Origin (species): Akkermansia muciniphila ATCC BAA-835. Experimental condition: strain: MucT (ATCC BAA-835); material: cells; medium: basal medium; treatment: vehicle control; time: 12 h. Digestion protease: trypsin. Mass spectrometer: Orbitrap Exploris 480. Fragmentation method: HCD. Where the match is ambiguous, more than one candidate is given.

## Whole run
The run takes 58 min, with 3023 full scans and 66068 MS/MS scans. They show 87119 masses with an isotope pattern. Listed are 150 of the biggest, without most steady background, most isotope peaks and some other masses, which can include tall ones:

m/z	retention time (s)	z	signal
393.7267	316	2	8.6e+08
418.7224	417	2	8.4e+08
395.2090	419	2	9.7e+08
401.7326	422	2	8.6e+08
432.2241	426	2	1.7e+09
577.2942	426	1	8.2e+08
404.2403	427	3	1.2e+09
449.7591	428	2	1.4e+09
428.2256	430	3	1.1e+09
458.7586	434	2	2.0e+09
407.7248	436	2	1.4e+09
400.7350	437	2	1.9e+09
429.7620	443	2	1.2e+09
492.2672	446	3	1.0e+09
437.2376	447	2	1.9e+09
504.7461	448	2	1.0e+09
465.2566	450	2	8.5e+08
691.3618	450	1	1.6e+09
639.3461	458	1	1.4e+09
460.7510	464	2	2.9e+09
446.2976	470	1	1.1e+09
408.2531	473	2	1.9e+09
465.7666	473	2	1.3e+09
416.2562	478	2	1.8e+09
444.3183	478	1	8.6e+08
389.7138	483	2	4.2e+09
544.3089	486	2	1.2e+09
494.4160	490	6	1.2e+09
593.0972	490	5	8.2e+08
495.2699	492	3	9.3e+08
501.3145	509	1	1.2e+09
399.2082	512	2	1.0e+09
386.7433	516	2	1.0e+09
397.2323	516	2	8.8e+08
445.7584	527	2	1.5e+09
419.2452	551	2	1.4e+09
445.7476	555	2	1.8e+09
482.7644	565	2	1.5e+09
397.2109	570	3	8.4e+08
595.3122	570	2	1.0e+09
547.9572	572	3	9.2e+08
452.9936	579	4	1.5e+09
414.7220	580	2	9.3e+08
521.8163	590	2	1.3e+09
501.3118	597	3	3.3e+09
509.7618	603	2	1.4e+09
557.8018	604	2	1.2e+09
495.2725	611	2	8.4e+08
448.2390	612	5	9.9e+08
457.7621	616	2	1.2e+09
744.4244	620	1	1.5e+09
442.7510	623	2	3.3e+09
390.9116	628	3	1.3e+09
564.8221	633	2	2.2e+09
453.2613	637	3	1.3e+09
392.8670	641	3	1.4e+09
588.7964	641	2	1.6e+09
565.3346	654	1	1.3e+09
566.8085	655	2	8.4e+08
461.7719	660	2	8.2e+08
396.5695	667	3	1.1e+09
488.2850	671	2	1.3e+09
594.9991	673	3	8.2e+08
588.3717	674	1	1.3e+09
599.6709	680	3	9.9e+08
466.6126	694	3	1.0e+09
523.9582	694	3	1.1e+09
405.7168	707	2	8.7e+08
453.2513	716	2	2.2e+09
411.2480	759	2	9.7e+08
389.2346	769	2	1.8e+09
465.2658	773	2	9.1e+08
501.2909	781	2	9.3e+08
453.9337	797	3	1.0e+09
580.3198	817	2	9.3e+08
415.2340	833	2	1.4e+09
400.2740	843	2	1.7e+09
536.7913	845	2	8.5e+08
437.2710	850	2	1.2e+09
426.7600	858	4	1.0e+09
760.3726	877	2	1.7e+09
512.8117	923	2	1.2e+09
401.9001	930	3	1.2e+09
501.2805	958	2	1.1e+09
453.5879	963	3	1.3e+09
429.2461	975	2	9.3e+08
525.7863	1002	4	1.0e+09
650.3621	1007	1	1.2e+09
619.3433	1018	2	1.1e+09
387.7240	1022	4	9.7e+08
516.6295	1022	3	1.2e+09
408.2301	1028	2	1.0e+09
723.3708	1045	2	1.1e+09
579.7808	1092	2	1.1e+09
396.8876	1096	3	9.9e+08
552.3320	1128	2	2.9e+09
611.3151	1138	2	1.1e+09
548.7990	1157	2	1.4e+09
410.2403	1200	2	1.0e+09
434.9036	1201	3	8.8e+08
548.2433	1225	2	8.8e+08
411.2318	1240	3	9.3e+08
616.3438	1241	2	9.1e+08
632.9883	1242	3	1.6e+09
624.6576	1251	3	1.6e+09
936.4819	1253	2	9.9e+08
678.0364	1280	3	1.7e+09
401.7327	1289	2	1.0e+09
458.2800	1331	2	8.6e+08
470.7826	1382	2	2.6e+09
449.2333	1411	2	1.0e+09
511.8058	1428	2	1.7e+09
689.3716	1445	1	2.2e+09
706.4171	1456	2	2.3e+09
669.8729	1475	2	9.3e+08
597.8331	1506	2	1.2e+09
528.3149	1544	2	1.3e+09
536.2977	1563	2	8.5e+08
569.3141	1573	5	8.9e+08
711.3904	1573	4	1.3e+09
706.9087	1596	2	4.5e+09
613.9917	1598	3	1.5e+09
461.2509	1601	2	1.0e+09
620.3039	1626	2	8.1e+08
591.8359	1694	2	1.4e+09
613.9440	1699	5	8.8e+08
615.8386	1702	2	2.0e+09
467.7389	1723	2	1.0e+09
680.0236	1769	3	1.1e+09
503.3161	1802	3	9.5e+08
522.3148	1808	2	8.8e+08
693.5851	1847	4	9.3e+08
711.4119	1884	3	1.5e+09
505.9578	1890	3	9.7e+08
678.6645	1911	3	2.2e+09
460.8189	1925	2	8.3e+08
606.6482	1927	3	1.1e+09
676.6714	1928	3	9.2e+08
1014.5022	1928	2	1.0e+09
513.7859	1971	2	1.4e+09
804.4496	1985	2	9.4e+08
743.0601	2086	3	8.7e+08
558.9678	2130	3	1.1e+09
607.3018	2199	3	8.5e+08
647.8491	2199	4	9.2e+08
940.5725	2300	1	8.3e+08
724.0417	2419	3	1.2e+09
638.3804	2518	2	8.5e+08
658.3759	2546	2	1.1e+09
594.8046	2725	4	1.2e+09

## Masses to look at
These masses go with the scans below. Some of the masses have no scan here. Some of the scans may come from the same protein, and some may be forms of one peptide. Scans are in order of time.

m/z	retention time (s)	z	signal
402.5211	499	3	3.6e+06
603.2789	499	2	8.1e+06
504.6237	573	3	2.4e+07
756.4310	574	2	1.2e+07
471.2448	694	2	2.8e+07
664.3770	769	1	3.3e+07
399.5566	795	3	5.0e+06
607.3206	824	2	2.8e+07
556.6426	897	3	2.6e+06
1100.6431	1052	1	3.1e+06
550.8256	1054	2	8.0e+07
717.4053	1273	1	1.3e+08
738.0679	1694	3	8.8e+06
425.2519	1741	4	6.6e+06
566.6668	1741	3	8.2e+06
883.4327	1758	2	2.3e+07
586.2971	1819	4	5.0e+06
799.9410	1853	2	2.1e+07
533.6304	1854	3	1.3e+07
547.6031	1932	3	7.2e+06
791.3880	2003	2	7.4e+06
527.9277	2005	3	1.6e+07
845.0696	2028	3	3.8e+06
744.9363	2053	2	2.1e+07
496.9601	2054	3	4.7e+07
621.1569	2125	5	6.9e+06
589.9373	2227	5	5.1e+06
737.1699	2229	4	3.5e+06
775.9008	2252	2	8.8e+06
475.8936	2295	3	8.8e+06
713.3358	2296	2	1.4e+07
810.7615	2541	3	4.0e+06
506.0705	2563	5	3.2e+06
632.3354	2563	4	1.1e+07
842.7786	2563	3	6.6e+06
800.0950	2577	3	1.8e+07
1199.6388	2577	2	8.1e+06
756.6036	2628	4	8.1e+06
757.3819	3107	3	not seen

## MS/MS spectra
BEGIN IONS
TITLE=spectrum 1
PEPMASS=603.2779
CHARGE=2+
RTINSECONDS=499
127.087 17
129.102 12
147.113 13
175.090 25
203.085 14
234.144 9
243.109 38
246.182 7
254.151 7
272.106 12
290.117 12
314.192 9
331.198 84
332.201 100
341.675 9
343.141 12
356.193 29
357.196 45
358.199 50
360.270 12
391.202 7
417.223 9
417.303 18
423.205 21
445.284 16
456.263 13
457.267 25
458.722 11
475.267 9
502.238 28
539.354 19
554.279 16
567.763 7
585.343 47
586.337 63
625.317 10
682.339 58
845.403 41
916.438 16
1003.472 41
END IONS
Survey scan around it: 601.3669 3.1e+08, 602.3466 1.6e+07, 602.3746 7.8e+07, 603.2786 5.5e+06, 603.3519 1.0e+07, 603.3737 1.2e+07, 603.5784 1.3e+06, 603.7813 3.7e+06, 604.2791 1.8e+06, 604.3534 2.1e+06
Potential peptides:
1. AMSAYGAHNQR, probability 99%
From: GTP cyclohydrolase FolE2 (folE2, B2ULP4)
Labelled peaks:
ion	m/z
a2	175.090
b2	203.085
b3-H2O	272.106
b3	290.117
y6(2+)	341.675
b4-H2O	343.141
y3	417.223
y7(2+)	423.205
y8(2+)	458.722
y9(2+)	502.238
y4	554.279
y10(2+)	567.763
y5	625.317
y6	682.339
y7	845.403
y8	916.438
y9	1003.472

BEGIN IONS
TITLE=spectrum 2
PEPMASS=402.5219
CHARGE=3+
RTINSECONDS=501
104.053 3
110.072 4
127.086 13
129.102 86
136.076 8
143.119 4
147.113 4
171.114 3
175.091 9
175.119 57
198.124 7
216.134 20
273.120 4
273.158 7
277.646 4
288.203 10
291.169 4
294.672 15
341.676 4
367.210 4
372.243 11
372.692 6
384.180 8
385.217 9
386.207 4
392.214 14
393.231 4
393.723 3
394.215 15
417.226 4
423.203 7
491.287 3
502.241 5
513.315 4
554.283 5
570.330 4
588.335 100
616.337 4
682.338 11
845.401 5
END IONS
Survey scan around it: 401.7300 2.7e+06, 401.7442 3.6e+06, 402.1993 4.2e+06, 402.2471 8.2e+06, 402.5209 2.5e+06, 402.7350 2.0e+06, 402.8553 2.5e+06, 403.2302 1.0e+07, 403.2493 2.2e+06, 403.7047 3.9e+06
Same neutral mass as scan 1, at another charge and at about the same time. The peaks in common include that scan's y3, y4, y6, y6(2+), y7, y7(2+) and y9(2+).
Potential peptides:
1. AMSAYGAHNQR, probability 99%
From: GTP cyclohydrolase FolE2 (folE2, B2ULP4)
Labelled peaks:
ion	m/z
imm. M	104.053
imm. H	110.072
imm. Y	136.076
a2	175.091
y1	175.119
y4(2+)	277.646
y6(2+)	341.676
y3	417.226
y7(2+)	423.203
y9(2+)	502.241
y4	554.283
y6	682.338
y7	845.401

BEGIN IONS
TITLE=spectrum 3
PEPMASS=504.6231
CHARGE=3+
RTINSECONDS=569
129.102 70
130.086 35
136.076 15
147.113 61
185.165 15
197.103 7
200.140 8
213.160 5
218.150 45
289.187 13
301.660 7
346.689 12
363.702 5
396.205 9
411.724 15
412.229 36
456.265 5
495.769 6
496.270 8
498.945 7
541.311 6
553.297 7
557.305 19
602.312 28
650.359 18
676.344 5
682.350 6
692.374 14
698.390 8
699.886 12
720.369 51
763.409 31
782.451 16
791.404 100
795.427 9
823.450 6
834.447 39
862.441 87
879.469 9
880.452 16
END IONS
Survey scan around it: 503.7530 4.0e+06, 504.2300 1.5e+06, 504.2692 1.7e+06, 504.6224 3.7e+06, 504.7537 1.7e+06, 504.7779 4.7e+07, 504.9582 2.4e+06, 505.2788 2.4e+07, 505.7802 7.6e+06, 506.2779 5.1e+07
Potential peptides:
1. LVGRDLQKPETQK, probability 99%
From: Thioredoxin domain-containing protein (Amuc_1635, B2UM11)
Labelled peaks:
ion	m/z
y1-H2O	129.102
y1-NH3	130.086
y1	147.113
a2	185.165
b2	213.160
y5(2+)	301.660
precursor-NH3(3+)	498.945
b5	541.311
y5	602.312
y11(2+)	650.359
y12(2+)	699.886
b7	782.451
Likely interfering peptide: GRIETYAAK, 2+, precursor 504.78. Ions: y2 218.150, y3 289.187, y5 553.297, b5 557.305, b6 720.369, b7 791.404, y7 795.427, b8 862.441

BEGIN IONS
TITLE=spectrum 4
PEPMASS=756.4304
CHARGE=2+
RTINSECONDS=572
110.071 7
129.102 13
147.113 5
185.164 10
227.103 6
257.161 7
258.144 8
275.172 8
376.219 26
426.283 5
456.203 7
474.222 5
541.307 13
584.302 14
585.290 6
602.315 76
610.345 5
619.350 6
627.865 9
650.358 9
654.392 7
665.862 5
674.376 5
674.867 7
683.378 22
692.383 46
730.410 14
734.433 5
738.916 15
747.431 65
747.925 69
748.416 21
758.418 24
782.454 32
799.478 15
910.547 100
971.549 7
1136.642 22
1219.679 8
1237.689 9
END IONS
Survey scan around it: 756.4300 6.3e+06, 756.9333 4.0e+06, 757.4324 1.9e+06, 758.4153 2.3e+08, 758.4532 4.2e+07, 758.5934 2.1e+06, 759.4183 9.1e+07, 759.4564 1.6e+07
The same neutral mass as scan 3, in a different charge state and at about the same time. Shared peaks include that scan's b5, b7, y1, y5 and y11(2+).
Potential peptides:
1. LVGRDLQKPETQK, probability 99%
From: Thioredoxin domain-containing protein (Amuc_1635, B2UM11)
Labelled peaks:
ion	m/z
y1-H2O	129.102
y1	147.113
a2	185.164
PE internal	227.103
y2-H2O	257.161
y2-NH3	258.144
y2	275.172
y3	376.219
b4	426.283
b5	541.307
y5-H2O	584.302
y5-NH3	585.290
y5	602.315
b11-H2O(2+)	610.345
b11(2+)	619.350
y11(2+)	650.358
b6	654.392
b12-H2O(2+)	674.376
b12-NH3(2+)	674.867
b12(2+)	683.378
y6	730.410
precursor-H2O(2+)	747.431
b7	782.454
b8	910.547
y8	971.549
b10	1136.642
b11-H2O	1219.679
b11	1237.689

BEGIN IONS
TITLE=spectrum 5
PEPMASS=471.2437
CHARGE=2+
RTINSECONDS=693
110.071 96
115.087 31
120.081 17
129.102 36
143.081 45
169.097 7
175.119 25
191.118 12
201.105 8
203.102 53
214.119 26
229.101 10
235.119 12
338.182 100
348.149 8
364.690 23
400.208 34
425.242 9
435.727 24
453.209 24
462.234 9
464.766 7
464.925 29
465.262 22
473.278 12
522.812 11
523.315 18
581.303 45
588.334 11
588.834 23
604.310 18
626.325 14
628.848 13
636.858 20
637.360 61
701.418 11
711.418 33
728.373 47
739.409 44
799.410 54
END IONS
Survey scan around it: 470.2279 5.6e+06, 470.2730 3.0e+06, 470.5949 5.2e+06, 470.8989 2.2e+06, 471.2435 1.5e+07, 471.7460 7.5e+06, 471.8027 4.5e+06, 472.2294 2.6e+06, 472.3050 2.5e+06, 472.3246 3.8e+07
Potential peptides:
1. AAAFKDYR, probability 90%
From: Thioredoxin domain-containing protein (Amuc_1635, B2UM11)
Labelled peaks:
ion	m/z
a2	115.087
imm. F	120.081
b2	143.081
y1	175.119
b3	214.119
y2	338.182
y5(2+)	364.690
y6(2+)	400.208
y7(2+)	435.727
y3	453.209
AFKD internal	462.234
y4	581.303
b6	604.310
y5	728.373
y6	799.410

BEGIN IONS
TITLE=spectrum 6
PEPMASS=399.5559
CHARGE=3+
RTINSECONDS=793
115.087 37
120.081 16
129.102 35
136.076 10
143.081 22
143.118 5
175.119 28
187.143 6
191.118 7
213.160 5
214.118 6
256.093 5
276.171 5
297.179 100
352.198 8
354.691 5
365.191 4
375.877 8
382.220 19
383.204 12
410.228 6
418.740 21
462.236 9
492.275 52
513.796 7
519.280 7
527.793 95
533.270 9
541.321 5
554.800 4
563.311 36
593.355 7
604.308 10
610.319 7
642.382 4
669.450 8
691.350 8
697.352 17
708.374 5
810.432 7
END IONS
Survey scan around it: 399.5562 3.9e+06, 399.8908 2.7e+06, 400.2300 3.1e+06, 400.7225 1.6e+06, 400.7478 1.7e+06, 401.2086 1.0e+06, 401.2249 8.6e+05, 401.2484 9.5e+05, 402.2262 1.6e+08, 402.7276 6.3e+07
Relative to scan 5, this peptide measures about 255.17 Da heavier. Shared peaks include that scan's b2, b3, b6 and y1. Shifted by that mass, divided by the ion's charge: scan 5's y2 to 593.355 (y4 here), y3 to 708.374 (y5 here), y5(2+) to 492.275 (y7(2+) here), y6(2+) to 527.793 (y8(2+) here), y7(2+) to 563.311 (y9(2+) here).
Potential peptides:
1. AAAFKDYRVR, probability 99%
From: Thioredoxin domain-containing protein (Amuc_1635, B2UM11)
Labelled peaks:
ion	m/z
a2	115.087
imm. F	120.081
imm. Y	136.076
b2	143.081
y1	175.119
b3	214.118
FK internal	276.171
y4(2+)	297.179
y8(3+)	352.198
y5(2+)	354.691
y9(3+)	375.877
y6-NH3(2+)	410.228
y6(2+)	418.740
b8(2+)	462.236
y7(2+)	492.275
y8-NH3(2+)	519.280
y8(2+)	527.793
y9-NH3(2+)	554.800
y9(2+)	563.311
y4	593.355
b6	604.308
y5-NH3	691.350
y5	708.374

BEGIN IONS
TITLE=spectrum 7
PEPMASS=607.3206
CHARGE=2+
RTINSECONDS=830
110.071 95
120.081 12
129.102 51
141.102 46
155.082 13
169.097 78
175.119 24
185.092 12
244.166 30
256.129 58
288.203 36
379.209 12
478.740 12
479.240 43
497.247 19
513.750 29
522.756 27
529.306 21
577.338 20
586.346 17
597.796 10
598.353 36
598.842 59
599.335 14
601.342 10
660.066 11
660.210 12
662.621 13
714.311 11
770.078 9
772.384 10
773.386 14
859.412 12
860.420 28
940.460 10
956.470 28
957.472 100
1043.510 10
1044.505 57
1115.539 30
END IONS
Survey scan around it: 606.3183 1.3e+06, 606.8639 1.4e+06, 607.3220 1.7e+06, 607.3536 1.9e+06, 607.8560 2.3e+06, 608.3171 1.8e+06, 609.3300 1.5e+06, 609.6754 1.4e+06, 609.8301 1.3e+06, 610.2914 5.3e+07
Potential peptides: no confident match

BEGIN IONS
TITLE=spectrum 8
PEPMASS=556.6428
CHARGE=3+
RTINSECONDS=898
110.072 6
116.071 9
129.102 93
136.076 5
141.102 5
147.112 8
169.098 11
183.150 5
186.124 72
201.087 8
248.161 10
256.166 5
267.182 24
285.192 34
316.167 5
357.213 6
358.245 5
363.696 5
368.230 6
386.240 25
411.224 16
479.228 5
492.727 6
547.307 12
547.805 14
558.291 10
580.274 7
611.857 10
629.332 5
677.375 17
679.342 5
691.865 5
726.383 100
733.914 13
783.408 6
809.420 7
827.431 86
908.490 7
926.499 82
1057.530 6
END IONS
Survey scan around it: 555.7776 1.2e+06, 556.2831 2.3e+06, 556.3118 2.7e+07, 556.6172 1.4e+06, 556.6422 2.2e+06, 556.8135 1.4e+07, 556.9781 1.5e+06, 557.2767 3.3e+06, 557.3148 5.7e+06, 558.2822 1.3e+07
Potential peptides:
1. AELMKNRPDAVPVAR with an M+1 precursor, probability 85%
From: Thioredoxin domain-containing protein (Amuc_1635, B2UM11)
Labelled peaks:
ion	m/z
b2	201.087
y10(2+)	547.805
y11(2+)	611.857
y12(2+)	677.375
y13(2+)	733.914

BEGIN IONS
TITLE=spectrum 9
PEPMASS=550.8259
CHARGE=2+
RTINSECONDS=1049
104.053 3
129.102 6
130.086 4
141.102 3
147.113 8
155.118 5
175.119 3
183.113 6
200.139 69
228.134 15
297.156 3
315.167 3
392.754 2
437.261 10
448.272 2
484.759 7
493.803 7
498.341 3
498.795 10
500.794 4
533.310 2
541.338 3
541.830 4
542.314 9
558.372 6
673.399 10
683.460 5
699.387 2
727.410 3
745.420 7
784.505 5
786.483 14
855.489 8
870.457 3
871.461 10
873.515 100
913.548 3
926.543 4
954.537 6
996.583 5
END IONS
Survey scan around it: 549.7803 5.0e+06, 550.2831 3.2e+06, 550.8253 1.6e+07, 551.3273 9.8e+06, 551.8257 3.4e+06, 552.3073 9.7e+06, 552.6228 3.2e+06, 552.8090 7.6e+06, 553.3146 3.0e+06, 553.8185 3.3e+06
Potential peptides:
1. NISIDRVGVK, probability 99%
From: GTP cyclohydrolase FolE2 (folE2, B2ULP4)
Labelled peaks:
ion	m/z
y1-H2O	129.102
y1-NH3	130.086
y1	147.113
a2	200.139
b2	228.134
b3-H2O	297.156
b3	315.167
y8(2+)	437.261
y9(2+)	493.803
precursor-NH3(2+)	542.314
y5	558.372
y6	673.399
y7	786.483
y8	873.515
a9	926.543
b9	954.537

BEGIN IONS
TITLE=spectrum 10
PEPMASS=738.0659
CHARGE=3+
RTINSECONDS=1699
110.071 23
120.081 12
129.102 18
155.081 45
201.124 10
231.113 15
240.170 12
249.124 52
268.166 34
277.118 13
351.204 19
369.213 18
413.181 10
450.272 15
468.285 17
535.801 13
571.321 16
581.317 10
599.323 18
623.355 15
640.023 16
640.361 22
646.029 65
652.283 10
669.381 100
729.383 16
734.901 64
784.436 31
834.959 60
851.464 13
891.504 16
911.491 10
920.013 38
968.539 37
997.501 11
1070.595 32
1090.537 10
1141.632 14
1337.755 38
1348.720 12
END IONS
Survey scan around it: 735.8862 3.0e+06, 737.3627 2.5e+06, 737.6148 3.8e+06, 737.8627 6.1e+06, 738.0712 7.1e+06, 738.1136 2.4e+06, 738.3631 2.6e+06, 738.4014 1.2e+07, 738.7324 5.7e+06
Potential peptides:
1. EFPGLTVMPVAPGKRENIEK, probability 90%
From: Thioredoxin domain-containing protein (Amuc_1635, B2UM11)
Labelled peaks:
ion	m/z
imm. F	120.081
y1-H2O	129.102
PG internal	155.081
TV internal	201.124
a2	249.124
PGL internal	268.166
b2	277.118
PGLT internal	369.213
b4-H2O	413.181
PGLTV internal	468.285
y9(2+)	535.801
y10(2+)	571.321
PGLTVM internal	599.323
y18(3+)	646.029
y12(2+)	669.381
y13(2+)	734.901
y14(2+)	784.436
y15(2+)	834.959
y16(2+)	891.504
y17-NH3(2+)	911.491
y17(2+)	920.013
y18(2+)	968.539
y9	1070.595
y10	1141.632
y12	1337.755

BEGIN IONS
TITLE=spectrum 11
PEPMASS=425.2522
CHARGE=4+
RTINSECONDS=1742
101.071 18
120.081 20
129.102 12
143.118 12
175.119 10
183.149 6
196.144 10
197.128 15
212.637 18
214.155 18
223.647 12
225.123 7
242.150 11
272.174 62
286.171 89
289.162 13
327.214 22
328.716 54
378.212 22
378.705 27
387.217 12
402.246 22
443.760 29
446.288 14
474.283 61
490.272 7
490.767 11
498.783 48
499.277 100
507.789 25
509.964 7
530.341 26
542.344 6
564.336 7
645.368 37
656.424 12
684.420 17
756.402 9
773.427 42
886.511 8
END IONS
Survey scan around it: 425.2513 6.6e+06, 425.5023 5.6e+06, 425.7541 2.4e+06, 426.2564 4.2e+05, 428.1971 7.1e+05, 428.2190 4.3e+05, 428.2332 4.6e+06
Potential peptides:
1. GLRFPIQIQDKLNR, probability 99%
From: GTP cyclohydrolase FolE2 (folE2, B2ULP4)
Labelled peaks:
ion	m/z
imm. Q	101.071
imm. F	120.081
a2	143.118
y1	175.119
IQ-CO internal	214.155
IQ internal	242.150
b5(2+)	286.171
y2	289.162
b3	327.214
y6-H2O(2+)	378.212
y6-NH3(2+)	378.705
y6(2+)	387.217
y3	402.246
y7(2+)	443.760
a4	446.288
b4	474.283
y8-H2O(2+)	498.783
y8-NH3(2+)	499.277
y8(2+)	507.789
y12(3+)	509.964
y4	530.341
y9(2+)	564.336
y5	645.368
a6	656.424
b6	684.420
y6-NH3	756.402
y6	773.427
y7	886.511

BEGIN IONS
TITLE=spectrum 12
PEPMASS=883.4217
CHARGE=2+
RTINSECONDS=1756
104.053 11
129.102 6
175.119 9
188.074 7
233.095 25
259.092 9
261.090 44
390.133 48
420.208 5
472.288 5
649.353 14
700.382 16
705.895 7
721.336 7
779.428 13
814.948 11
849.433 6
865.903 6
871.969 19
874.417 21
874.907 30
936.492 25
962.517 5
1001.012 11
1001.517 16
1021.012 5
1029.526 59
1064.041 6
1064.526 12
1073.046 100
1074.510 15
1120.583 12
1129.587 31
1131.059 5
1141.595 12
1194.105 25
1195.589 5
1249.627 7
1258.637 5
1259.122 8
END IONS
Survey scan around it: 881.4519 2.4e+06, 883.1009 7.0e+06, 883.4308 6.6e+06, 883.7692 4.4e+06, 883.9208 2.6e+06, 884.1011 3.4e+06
Potential peptides:
1. QSDWESALKTAESGEK, probability 90%
From: Thioredoxin domain-containing protein (Amuc_1635, B2UM11)
Labelled peaks:
ion	m/z
y1-H2O	129.102
y4	420.208
y7	721.336
y8	849.433
precursor-H2O(2+)	874.417
precursor-NH3(2+)	874.907
y9	962.517
y11	1120.583
y12	1249.627

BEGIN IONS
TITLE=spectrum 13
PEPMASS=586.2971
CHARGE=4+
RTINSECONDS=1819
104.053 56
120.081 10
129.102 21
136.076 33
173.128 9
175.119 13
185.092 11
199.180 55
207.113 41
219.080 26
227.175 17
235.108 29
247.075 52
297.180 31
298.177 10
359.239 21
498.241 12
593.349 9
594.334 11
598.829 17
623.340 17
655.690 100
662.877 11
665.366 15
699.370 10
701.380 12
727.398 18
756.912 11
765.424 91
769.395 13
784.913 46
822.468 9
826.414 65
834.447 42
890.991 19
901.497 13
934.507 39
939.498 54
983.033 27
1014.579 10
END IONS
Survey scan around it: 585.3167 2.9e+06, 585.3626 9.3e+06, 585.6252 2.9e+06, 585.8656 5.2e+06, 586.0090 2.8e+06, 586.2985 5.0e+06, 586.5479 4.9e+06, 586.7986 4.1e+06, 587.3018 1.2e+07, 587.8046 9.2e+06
Relative to scan 6, this peptide measures about 1145.51 Da heavier. Recurring here: scan 6's y1, y4 and y4(2+).
Potential peptides:
1. MDMPSLVDEKAAAFKDYRVR, probability 99%
From: Thioredoxin domain-containing protein (Amuc_1635, B2UM11)
Labelled peaks:
ion	m/z
imm. M	104.053
imm. F	120.081
imm. Y	136.076
y1	175.119
PS internal	185.092
a2	219.080
b2	247.075
y4(2+)	297.180
PSL internal	298.177
y4	593.349
y15(3+)	594.334
y10(2+)	598.829
y16(3+)	623.340
y17(3+)	655.690
y11(2+)	662.877
y18(3+)	699.370
y12(2+)	727.398
y13(2+)	784.913
y14(2+)	834.447
y15(2+)	890.991
y16(2+)	934.507
y17(2+)	983.033

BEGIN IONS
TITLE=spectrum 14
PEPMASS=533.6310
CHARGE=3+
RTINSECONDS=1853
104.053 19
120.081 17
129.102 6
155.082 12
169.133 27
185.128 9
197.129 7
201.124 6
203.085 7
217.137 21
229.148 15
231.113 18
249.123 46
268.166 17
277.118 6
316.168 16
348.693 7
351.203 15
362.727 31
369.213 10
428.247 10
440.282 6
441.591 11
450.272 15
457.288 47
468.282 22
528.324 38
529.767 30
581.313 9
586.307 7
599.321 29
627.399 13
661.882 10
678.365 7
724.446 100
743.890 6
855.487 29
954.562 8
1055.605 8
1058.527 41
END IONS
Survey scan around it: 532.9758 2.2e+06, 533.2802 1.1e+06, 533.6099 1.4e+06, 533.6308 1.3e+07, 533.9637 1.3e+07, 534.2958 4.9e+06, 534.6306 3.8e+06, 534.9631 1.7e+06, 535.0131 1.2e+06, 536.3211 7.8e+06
Compared with scan 10, the neutral mass is about 613.30 Da lighter. The peaks in common include scan 10's b2. Moved by the same mass, divided by the ion's charge: scan 10's y9 to 457.288 (y4 here), y9(2+) to 229.148 (y4(2+) here), y10 to 528.324 (y5 here), y12 to 724.446 (y7 here), y12(2+) to 362.727 (y7(2+) here).
Potential peptides:
1. EFPGLTVMPVAPGKR, probability 99%
From: Thioredoxin domain-containing protein (Amuc_1635, B2UM11)
Labelled peaks:
ion	m/z
imm. M	104.053
imm. F	120.081
PG internal	155.082
PV-CO internal	169.133
PV internal	197.129
TV internal	201.124
y4(2+)	229.148
a2	249.123
PGL internal	268.166
b2	277.118
y7(2+)	362.727
PGLT internal	369.213
y8(2+)	428.247
y13(3+)	441.591
y4	457.288
PGLTV internal	468.282
y5	528.324
PGLTVM internal	599.321
y6	627.399
y13(2+)	661.882
y7	724.446
y8	855.487
y9	954.562
y10	1055.605

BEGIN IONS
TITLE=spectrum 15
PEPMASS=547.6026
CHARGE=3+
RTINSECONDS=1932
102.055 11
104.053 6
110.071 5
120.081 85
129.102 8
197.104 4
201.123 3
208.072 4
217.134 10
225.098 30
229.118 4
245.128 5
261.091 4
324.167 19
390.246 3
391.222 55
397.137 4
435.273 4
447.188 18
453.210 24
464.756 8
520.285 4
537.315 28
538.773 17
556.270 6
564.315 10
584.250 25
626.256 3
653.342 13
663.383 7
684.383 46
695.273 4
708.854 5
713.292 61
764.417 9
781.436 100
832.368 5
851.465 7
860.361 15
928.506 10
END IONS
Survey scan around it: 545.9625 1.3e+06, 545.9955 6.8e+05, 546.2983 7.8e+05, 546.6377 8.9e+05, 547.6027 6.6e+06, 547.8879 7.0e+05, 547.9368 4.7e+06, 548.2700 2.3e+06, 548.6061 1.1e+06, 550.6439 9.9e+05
Potential peptides:
1. SHVEMEFPFFRSK, probability 99%
From: GTP cyclohydrolase FolE2 (folE2, B2ULP4)
Labelled peaks:
ion	m/z
imm. E	102.055
imm. M	104.053
imm. H	110.071
imm. F	120.081
y1-H2O	129.102
a2	197.104
VE-CO internal	201.123
FP-CO internal	217.134
b2	225.098
VE internal	229.118
FP internal	245.128
EM internal	261.091
b3	324.167
y3	390.246
y6(2+)	391.222
b4	453.210
y7(2+)	464.756
y4-NH3	520.285
y4	537.315
b5	584.250
y5	684.383
y11(2+)	708.854
b6	713.292
y6	781.436
a7	832.368
b7	860.361
y7	928.506

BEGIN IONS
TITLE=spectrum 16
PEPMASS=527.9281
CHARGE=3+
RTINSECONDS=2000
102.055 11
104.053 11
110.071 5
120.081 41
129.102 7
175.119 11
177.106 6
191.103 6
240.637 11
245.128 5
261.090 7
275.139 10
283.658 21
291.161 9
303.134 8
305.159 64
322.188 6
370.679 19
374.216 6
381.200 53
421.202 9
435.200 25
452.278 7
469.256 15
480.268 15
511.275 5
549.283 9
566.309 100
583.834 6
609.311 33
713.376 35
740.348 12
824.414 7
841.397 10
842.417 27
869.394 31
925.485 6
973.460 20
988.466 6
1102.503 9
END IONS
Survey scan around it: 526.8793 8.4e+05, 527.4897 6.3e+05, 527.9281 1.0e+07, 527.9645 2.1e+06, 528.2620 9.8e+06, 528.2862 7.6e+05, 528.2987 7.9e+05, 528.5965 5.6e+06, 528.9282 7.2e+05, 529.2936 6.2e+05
Potential peptides:
1. RSHVEMEFPFFR, probability 99%
From: GTP cyclohydrolase FolE2 (folE2, B2ULP4)
Labelled peaks:
ion	m/z
imm. E	102.055
imm. M	104.053
imm. H	110.071
imm. F	120.081
y1	175.119
b3(2+)	191.103
b4(2+)	240.637
FP internal	245.128
EM internal	261.090
y4(2+)	283.658
b5(2+)	305.159
y2	322.188
b6(2+)	370.679
b3	381.200
b7(2+)	435.200
y3	469.256
b4	480.268
y4-NH3	549.283
y4	566.309
b5	609.311
y5	713.376
b6	740.348
y6-H2O	824.414
a7	841.397
y6	842.417
b7	869.394
y7	973.460
y8	1102.503

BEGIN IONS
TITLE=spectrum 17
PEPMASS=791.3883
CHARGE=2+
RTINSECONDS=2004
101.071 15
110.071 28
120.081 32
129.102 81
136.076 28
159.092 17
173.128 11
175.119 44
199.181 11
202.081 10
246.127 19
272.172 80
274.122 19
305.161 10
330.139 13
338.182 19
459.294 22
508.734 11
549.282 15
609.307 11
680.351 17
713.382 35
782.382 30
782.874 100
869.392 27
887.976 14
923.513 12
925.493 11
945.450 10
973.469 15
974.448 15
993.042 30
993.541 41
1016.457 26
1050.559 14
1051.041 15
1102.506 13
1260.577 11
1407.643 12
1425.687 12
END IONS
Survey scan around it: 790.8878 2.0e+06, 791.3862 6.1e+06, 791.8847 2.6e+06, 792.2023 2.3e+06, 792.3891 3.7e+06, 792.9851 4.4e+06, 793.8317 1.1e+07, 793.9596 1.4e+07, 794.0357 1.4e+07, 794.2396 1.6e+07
Same neutral mass as scan 16, in a different charge state and at about the same time. The peaks in common include that scan's b5, b7, y1, y5, y7 and y8.
Potential peptides:
1. RSHVEMEFPFFR, probability 99%
From: GTP cyclohydrolase FolE2 (folE2, B2ULP4)
Labelled peaks:
ion	m/z
imm. H	110.071
imm. F	120.081
y1	175.119
y2-NH3	305.161
b8(2+)	508.734
y4-NH3	549.282
b5	609.307
y5	713.382
precursor-H2O(2+)	782.382
precursor-NH3(2+)	782.874
b7	869.392
y7	973.469
b8	1016.457
y8	1102.506
b10	1260.577
b11	1407.643
y11	1425.687

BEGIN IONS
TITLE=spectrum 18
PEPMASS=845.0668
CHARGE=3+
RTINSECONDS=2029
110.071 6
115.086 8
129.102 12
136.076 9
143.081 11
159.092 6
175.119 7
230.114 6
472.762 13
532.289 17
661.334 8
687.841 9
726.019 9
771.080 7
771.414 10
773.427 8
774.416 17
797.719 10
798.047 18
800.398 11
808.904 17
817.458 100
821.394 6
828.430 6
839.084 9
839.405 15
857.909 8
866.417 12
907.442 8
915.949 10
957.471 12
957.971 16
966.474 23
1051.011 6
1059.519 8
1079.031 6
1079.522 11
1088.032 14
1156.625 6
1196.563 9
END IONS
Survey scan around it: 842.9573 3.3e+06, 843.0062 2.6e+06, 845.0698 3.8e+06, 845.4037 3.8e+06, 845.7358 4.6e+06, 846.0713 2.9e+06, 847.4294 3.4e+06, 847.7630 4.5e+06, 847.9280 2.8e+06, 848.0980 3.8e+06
Potential peptides:
1. AASEGWTVDIESPMDRAERWAR, probability 99%
From: Binding-protein-dependent transport systems inner membrane component (Amuc_1855, B2UN58)
Labelled peaks:
ion	m/z
a2	115.086
b2	143.081
imm. W	159.092
y1	175.119
b3	230.114
y7(2+)	472.762
y11(2+)	687.841
y13-NH3(2+)	800.398
y13(2+)	808.904
y21(3+)	821.394
y14-NH3(2+)	857.909
y14(2+)	866.417
y15-NH3(2+)	907.442
y15(2+)	915.949
y16-H2O(2+)	957.471
y16-NH3(2+)	957.971
y16(2+)	966.474
y17-NH3(2+)	1051.011
y17(2+)	1059.519
y18-H2O(2+)	1079.031
y18-NH3(2+)	1079.522
y18(2+)	1088.032

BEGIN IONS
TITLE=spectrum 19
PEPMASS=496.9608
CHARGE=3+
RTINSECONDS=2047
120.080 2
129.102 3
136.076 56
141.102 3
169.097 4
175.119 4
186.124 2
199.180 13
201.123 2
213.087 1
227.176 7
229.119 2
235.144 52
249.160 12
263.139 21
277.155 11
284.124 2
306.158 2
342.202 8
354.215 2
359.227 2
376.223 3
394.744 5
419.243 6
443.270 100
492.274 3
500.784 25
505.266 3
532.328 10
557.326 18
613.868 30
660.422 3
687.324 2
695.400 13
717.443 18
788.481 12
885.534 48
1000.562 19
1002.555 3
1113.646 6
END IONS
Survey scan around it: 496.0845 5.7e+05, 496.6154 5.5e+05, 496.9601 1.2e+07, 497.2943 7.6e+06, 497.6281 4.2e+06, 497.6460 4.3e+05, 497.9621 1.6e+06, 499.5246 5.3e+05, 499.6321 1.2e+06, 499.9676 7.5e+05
Potential peptides:
1. VYLLDPAGKILMR, probability 99%
From: Thioredoxin domain-containing protein (Amuc_1635, B2UM11)
Labelled peaks:
ion	m/z
imm. Y	136.076
PA-CO internal	141.102
PA internal	169.097
y1	175.119
GK internal	186.124
LL-CO internal	199.180
LD-CO internal	201.123
DP internal	213.087
LL internal	227.176
LD internal	229.119
a2	235.144
YL-CO internal	249.160
b2	263.139
YL internal	277.155
DPA internal	284.124
y2	306.158
LLD internal	342.202
PAGK internal	354.215
y6(2+)	359.227
b3	376.223
y7(2+)	394.744
y3	419.243
y8(2+)	443.270
y9-NH3(2+)	492.274
y9(2+)	500.784
YLLD internal	505.266
y4	532.328
y10(2+)	557.326
y11(2+)	613.868
y5	660.422
y12(2+)	695.400
y6	717.443
y7	788.481
y8	885.534
y9	1000.562
y10	1113.646

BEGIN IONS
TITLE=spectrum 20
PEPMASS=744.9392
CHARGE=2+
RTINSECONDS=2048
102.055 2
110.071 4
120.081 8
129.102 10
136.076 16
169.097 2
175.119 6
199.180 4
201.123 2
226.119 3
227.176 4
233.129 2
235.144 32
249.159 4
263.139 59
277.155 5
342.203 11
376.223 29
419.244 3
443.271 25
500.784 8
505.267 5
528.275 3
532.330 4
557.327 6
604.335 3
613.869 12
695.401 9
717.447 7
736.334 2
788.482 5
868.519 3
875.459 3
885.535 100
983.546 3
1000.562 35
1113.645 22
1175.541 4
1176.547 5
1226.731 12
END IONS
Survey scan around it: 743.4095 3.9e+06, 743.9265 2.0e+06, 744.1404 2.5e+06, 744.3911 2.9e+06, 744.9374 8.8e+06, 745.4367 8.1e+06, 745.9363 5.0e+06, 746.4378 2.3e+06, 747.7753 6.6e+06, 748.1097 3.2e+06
The same neutral mass as scan 19, in a different charge state and at about the same time. Shared peaks include that scan's y8, y8(2+), y9, y9(2+), y10, y10(2+), y11(2+) and y12(2+).
Potential peptides:
1. VYLLDPAGKILMR, probability 99%
From: Thioredoxin domain-containing protein (Amuc_1635, B2UM11)
Labelled peaks:
ion	m/z
imm. Y	136.076
PA internal	169.097
y1	175.119
LL-CO internal	199.180
PAG internal	226.119
LL internal	227.176
a2	235.144
YL-CO internal	249.159
b2	263.139
YL internal	277.155
LLD internal	342.203
b3	376.223
y3	419.244
y8(2+)	443.271
y9(2+)	500.784
YLLD internal	505.267
y4	532.330
y10(2+)	557.327
b5	604.335
y11(2+)	613.869
y12(2+)	695.401
y6	717.447
y7	788.482
y8	885.535
y9	1000.562
y10	1113.645
y11	1226.731

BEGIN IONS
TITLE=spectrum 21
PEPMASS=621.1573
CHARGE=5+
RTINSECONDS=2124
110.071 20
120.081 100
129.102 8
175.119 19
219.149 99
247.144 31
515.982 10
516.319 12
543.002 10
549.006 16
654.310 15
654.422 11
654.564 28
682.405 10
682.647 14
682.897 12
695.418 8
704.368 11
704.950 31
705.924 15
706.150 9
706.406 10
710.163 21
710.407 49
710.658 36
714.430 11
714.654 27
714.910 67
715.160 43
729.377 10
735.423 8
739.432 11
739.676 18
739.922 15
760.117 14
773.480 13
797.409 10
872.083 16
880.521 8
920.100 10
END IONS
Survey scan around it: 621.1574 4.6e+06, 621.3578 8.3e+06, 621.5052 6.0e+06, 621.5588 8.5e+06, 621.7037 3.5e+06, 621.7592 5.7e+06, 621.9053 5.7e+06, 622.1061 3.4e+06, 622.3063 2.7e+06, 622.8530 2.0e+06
Potential peptides:
1. FVEALHQHGPLLDVHTALAIPRELLRR, probability 90%
From: GTP cyclohydrolase FolE2 (folE2, B2ULP4)
Labelled peaks:
ion	m/z
imm. H	110.071
imm. F	120.081
y1	175.119
a2	219.149
b2	247.144
y13(3+)	515.982
y13(3+)+i	516.319
y14(3+)	549.006
y11(2+)	654.422
y12(2+)	704.950
b13(2+)	729.377
y13(2+)	773.480
y15(2+)	880.521

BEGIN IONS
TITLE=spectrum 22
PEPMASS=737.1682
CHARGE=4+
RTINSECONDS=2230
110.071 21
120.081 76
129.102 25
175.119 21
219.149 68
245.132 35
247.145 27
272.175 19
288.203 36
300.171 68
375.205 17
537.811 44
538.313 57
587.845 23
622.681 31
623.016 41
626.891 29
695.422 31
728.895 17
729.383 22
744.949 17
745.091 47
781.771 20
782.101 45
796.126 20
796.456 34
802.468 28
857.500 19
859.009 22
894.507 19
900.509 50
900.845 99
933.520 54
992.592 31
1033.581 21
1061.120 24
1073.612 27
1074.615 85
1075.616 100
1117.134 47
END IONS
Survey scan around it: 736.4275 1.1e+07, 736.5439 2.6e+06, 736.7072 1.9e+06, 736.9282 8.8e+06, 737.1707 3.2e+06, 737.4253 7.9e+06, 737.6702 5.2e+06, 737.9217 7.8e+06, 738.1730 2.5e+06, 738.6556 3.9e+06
Relative to scan 21, this peptide measures about 156.11 Da lighter. Recurring here: that scan's b2, b13(2+) and y1. Shifted by that mass, divided by the ion's charge: scan 21's y12(2+) to 626.891 (y11(2+) here), y13(2+) to 695.422 (y12(2+) here), y15(2+) to 802.468 (y14(2+) here).
Potential peptides:
1. FVEALHQHGPLLDVHTALAIPRELLR, probability 99%
From: GTP cyclohydrolase FolE2 (folE2, B2ULP4)
Labelled peaks:
ion	m/z
imm. H	110.071
imm. F	120.081
y1	175.119
a2	219.149
b2	247.145
y2	288.203
y11(2+)	626.891
y12(2+)	695.422
b13(2+)	729.383
y13(2+)	744.949
y21(3+)	796.126
y21(3+)+i	796.456
y14(2+)	802.468
y23(3+)	857.500
y15(2+)	859.009
y24(3+)	900.509
y24(3+)+i	900.845
y18(2+)	992.592
y19(2+)	1061.120

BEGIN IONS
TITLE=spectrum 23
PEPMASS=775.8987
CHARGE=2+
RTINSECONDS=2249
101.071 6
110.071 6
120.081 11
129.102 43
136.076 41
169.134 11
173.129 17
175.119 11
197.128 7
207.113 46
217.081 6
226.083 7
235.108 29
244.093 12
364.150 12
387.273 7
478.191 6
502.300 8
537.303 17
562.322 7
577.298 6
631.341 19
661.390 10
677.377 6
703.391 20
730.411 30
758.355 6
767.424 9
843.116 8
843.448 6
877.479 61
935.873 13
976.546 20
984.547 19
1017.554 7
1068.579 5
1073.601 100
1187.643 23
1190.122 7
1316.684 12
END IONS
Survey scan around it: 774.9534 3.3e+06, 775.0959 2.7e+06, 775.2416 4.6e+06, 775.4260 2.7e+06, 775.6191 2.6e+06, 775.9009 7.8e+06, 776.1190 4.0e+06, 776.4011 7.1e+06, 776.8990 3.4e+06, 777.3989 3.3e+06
Potential peptides:
1. AYENPVFVEDLVR, probability 99%
From: GTP cyclohydrolase FolE2 (folE2, B2ULP4)
Labelled peaks:
ion	m/z
imm. F	120.081
imm. Y	136.076
PV-CO internal	169.134
y1	175.119
PV internal	197.128
a2	207.113
EN-H2O internal	226.083
b2	235.108
EN internal	244.093
b3	364.150
y3	387.273
b4	478.191
y4	502.300
y9(2+)	537.303
y5	631.341
y6	730.411
y7	877.479
y8	976.546
y9	1073.601
y10	1187.643
y11	1316.684

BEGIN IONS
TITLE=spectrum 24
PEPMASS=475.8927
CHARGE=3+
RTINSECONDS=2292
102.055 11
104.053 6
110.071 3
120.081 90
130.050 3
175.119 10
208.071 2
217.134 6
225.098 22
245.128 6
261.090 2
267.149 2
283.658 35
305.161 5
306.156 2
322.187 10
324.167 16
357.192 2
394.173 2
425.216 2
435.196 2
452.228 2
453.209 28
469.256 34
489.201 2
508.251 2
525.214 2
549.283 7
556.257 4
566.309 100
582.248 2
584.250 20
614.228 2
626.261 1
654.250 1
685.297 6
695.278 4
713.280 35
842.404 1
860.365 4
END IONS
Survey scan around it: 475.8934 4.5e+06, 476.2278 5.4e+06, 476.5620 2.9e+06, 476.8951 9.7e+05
Against scan 17, the neutral mass is about 156.11 Da lighter. The peaks in common include that scan's y1. Shifted by that mass: scan 17's b5 to 453.209 (b4 here), b8 to 860.365 (b7 here).
Potential peptides:
1. SHVEMEFPFFR, probability 99%
From: GTP cyclohydrolase FolE2 (folE2, B2ULP4)
Labelled peaks:
ion	m/z
imm. E	102.055
imm. M	104.053
imm. H	110.071
imm. F	120.081
y1	175.119
FP-CO internal	217.134
b2	225.098
FP internal	245.128
EM internal	261.090
y4(2+)	283.658
y2-NH3	305.161
b3-H2O	306.156
y2	322.187
b3	324.167
y5(2+)	357.192
a4	425.216
b4-H2O	435.196
y3-NH3	452.228
b4	453.209
y3	469.256
VEME internal	489.201
y4-NH3	549.283
a5	556.257
y4	566.309
b5	584.250
b6-H2O	695.278
b7	860.365

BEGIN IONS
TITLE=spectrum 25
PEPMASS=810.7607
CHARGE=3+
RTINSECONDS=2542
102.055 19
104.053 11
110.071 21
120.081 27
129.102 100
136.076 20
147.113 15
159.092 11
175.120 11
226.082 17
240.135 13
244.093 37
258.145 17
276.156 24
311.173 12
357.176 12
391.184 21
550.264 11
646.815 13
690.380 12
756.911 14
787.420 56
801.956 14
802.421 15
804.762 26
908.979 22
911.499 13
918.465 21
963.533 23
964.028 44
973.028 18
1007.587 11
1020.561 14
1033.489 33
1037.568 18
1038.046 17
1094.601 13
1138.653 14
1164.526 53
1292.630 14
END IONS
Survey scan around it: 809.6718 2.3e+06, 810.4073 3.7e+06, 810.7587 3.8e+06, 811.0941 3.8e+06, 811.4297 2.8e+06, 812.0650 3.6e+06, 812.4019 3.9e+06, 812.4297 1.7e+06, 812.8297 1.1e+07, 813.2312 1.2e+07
Potential peptides:
1. ENIEKALLNLKMDMPSLVDEK, probability 99%
From: Thioredoxin domain-containing protein (Amuc_1635, B2UM11)
Labelled peaks:
ion	m/z
a1	102.055
imm. M	104.053
y1-H2O	129.102
y1	147.113
b2-H2O	226.082
b2	244.093
y2-H2O	258.145
y2	276.156
b3	357.176
y3	391.184
y11(2+)	646.815
y6	690.380
b13(2+)	756.911
y7	787.420
precursor-H2O(3+)	804.762
y16(2+)	908.979
y8	918.465
y17-H2O(2+)	964.028
y17(2+)	973.028
b18(2+)	1020.561
y9	1033.489
y18(2+)	1037.568
b10	1138.653
y10	1164.526
y11	1292.630

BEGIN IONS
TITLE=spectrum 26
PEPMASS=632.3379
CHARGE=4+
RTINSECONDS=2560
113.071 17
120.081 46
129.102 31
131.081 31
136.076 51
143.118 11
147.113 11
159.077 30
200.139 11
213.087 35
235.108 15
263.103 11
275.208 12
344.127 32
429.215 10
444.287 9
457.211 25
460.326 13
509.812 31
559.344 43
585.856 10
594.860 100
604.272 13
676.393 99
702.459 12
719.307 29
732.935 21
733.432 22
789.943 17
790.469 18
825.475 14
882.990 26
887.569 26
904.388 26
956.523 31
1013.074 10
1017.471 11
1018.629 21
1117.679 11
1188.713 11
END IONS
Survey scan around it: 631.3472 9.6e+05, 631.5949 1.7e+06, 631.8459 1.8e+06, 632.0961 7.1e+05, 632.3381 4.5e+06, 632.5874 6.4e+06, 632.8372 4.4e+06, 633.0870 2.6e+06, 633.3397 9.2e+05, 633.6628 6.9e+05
Potential peptides:
1. GTPDMLFDANLYAVMGKLEGKKK, probability 90%
From: Thioredoxin domain-containing protein (Amuc_1635, B2UM11)
Labelled peaks:
ion	m/z
imm. F	120.081
y1-H2O	129.102
a2	131.081
imm. Y	136.076
y1	147.113
b2	159.077
PD internal	213.087
YA internal	235.108
FD internal	263.103
y2	275.208
PDM internal	344.127
y8(2+)	444.287
PDML internal	457.211
y4	460.326
y9(2+)	509.812
y10(2+)	559.344
y11-H2O(2+)	585.856
y11(2+)	594.860
y12(2+)	676.393
y6	702.459
PDMLFD internal	719.307
y13(2+)	732.935
y13(2+)+i	733.432
y15(2+)	825.475
y16(2+)	882.990
y8	887.569
y17(2+)	956.523
y18(2+)	1013.074
y10	1117.679
y11	1188.713

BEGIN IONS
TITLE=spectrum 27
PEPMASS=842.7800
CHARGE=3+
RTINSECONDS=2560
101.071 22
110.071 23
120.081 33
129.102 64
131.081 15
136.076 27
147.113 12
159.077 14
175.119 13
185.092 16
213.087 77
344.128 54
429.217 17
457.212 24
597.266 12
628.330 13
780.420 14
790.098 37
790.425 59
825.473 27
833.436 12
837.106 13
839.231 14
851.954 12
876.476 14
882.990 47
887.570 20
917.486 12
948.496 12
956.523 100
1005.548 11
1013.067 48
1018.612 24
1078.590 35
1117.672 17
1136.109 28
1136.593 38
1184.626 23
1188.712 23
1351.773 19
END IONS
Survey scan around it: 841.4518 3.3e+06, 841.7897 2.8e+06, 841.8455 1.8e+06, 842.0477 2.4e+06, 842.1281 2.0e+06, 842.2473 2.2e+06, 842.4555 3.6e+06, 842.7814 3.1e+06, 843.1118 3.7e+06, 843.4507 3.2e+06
Same neutral mass as scan 26, at another charge and at about the same time. Shared peaks include scan 26's y1, y8, y10, y11, y15(2+), y16(2+), y17(2+) and y18(2+).
Potential peptides:
1. GTPDMLFDANLYAVMGKLEGKKK, probability 99%
From: Thioredoxin domain-containing protein (Amuc_1635, B2UM11)
Labelled peaks:
ion	m/z
imm. F	120.081
y1-H2O	129.102
a2	131.081
imm. Y	136.076
y1	147.113
b2	159.077
PD-CO internal	185.092
PD internal	213.087
PDM internal	344.128
PDML internal	457.212
b6-H2O	597.266
y15(2+)	825.473
precursor-NH3(3+)	837.106
y16(2+)	882.990
y8	887.570
y17(2+)	956.523
y18(2+)	1013.067
y9	1018.612
y19(2+)	1078.590
y10	1117.672
y20(2+)	1136.109
y21(2+)	1184.626
y11	1188.712
y12	1351.773

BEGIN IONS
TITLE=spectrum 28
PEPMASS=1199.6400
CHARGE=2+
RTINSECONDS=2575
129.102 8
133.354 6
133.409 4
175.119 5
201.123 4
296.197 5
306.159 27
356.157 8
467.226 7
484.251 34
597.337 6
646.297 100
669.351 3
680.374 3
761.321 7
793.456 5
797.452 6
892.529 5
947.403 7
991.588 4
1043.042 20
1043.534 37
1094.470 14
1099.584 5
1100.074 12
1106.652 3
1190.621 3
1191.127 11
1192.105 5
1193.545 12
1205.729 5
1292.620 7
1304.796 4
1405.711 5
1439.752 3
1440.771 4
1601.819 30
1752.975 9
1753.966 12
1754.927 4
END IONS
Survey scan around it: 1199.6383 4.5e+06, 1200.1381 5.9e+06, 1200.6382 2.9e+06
Potential peptides:
1. VTLPSGNKPVLVVFWDPQDMR, probability 99%
From: Thioredoxin domain-containing protein (Amuc_1635, B2UM11)
Labelled peaks:
ion	m/z
y1	175.119
b2	201.123
b3-H2O	296.197
y2	306.159
PSGN internal	356.157
PSGNK internal	484.251
y5	646.297
b7	669.351
y6	761.321
b8	797.452
y7	947.403
y18(2+)	1043.042
y18(2+)+i	1043.534
y8	1094.470
y19(2+)	1099.584
b11	1106.652
precursor-H2O(2+)	1190.621
precursor-NH3(2+)	1191.127
y9	1193.545
b12	1205.729
y10	1292.620
b13	1304.796
y11	1405.711
y13	1601.819
b16	1752.975
b16+i	1753.966

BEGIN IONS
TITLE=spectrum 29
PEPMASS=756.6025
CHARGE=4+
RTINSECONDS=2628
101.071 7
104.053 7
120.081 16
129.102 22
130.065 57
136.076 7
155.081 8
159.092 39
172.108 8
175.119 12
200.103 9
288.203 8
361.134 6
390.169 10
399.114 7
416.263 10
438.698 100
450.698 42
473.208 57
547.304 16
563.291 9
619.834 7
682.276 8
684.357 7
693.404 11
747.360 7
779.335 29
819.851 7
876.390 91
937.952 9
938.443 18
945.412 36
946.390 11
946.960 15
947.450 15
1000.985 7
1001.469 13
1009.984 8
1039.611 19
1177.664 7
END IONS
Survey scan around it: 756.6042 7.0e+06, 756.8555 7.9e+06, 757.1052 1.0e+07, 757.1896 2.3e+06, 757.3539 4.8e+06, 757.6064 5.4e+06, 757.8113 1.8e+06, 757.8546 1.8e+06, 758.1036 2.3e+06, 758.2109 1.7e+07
Potential peptides: no peptide assigned

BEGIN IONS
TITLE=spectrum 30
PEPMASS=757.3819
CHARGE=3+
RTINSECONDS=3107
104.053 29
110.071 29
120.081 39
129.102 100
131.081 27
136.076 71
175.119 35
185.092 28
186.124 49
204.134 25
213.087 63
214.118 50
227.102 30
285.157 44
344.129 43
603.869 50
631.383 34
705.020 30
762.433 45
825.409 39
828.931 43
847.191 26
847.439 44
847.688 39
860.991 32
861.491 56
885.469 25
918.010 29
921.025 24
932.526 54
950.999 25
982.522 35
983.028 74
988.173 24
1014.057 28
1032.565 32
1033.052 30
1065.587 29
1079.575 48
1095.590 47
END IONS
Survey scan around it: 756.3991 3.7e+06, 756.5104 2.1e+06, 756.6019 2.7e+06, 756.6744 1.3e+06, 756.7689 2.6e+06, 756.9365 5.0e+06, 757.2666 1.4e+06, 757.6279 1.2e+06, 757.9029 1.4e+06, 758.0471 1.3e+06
Compared with scan 27, this peptide measures about 256.19 Da lighter. Moved by the same mass: that scan's y8 to 631.383 (y6 here), y10 to 861.491 (y8 here), y11 to 932.526 (y9 here), y12 to 1095.590 (y10 here).
Potential peptides:
1. GTPDMLFDANLYAVMGKLEGK, probability 90%
From: Thioredoxin domain-containing protein (Amuc_1635, B2UM11)
Labelled peaks:
ion	m/z
imm. M	104.053
imm. F	120.081
y1-H2O	129.102
a2	131.081
imm. Y	136.076
y2-H2O	186.124
y2	204.134
PDM internal	344.129
y6	631.383
y8	861.491
y9	932.526
y10	1095.590

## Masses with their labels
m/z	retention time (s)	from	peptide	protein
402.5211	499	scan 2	AMSAYGAHNQR	folE2
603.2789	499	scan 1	AMSAYGAHNQR	folE2
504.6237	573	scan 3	LVGRDLQKPETQK	Thioredoxin domain-containing protein (B2UM11)
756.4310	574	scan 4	LVGRDLQKPETQK	Thioredoxin domain-containing protein (B2UM11)
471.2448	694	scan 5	AAAFKDYR	Thioredoxin domain-containing protein (B2UM11)
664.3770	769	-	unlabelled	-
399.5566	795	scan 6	AAAFKDYRVR	Thioredoxin domain-containing protein (B2UM11)
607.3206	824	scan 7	unlabelled	-
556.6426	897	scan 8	AELMKNRPDAVPVAR with an M+1 precursor	Thioredoxin domain-containing protein (B2UM11)
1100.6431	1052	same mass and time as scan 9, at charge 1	NISIDRVGVK	folE2
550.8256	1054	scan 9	NISIDRVGVK	folE2
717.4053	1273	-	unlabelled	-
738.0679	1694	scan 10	EFPGLTVMPVAPGKRENIEK	Thioredoxin domain-containing protein (B2UM11)
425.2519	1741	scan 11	GLRFPIQIQDKLNR	folE2
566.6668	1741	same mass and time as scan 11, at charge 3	GLRFPIQIQDKLNR	folE2
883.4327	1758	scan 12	QSDWESALKTAESGEK	Thioredoxin domain-containing protein (B2UM11)
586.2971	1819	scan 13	MDMPSLVDEKAAAFKDYRVR	Thioredoxin domain-containing protein (B2UM11)
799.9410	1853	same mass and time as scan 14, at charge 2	EFPGLTVMPVAPGKR	Thioredoxin domain-containing protein (B2UM11)
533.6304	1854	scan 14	EFPGLTVMPVAPGKR	Thioredoxin domain-containing protein (B2UM11)
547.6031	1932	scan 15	SHVEMEFPFFRSK	folE2
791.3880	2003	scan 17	RSHVEMEFPFFR	folE2
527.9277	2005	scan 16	RSHVEMEFPFFR	folE2
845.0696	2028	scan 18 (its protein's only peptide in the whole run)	AASEGWTVDIESPMDRAERWAR	Binding-protein-dependent transport systems inner membrane component (B2UN58) (rests on one peptide)
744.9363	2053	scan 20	VYLLDPAGKILMR	Thioredoxin domain-containing protein (B2UM11)
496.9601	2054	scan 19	VYLLDPAGKILMR	Thioredoxin domain-containing protein (B2UM11)
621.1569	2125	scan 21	FVEALHQHGPLLDVHTALAIPRELLRR	folE2
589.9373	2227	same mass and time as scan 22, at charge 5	FVEALHQHGPLLDVHTALAIPRELLR	folE2
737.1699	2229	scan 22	FVEALHQHGPLLDVHTALAIPRELLR	folE2
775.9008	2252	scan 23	AYENPVFVEDLVR	folE2
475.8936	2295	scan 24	SHVEMEFPFFR	folE2
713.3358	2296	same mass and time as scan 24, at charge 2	SHVEMEFPFFR	folE2
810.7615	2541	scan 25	ENIEKALLNLKMDMPSLVDEK	Thioredoxin domain-containing protein (B2UM11)
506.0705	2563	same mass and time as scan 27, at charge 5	GTPDMLFDANLYAVMGKLEGKKK	Thioredoxin domain-containing protein (B2UM11)
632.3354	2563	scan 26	GTPDMLFDANLYAVMGKLEGKKK	Thioredoxin domain-containing protein (B2UM11)
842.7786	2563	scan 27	GTPDMLFDANLYAVMGKLEGKKK	Thioredoxin domain-containing protein (B2UM11)
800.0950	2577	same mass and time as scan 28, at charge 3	VTLPSGNKPVLVVFWDPQDMR	Thioredoxin domain-containing protein (B2UM11)
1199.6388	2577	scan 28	VTLPSGNKPVLVVFWDPQDMR	Thioredoxin domain-containing protein (B2UM11)
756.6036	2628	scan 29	unlabelled	-
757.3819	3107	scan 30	GTPDMLFDANLYAVMGKLEGK	Thioredoxin domain-containing protein (B2UM11)

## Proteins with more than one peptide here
- Scans 1, 2, 9, 11, 15, 16, 17, 21, 22, 23 and 24: 9 peptides of GTP cyclohydrolase FolE2 (folE2, B2ULP4). These scans cover residues 15-38, 64-90, 95-108, 155-165 and 212-224 of its 264 residues.
- Scans 3, 4, 5, 6, 8, 10, 12, 13, 14, 19, 20, 25, 26, 27, 28 and 30: 13 peptides of Thioredoxin domain-containing protein (Amuc_1635, B2UM11). These scans cover residues 36-51, 53-67, 72-84, 247-267, 281-326 and 331-366 of its 432 residues.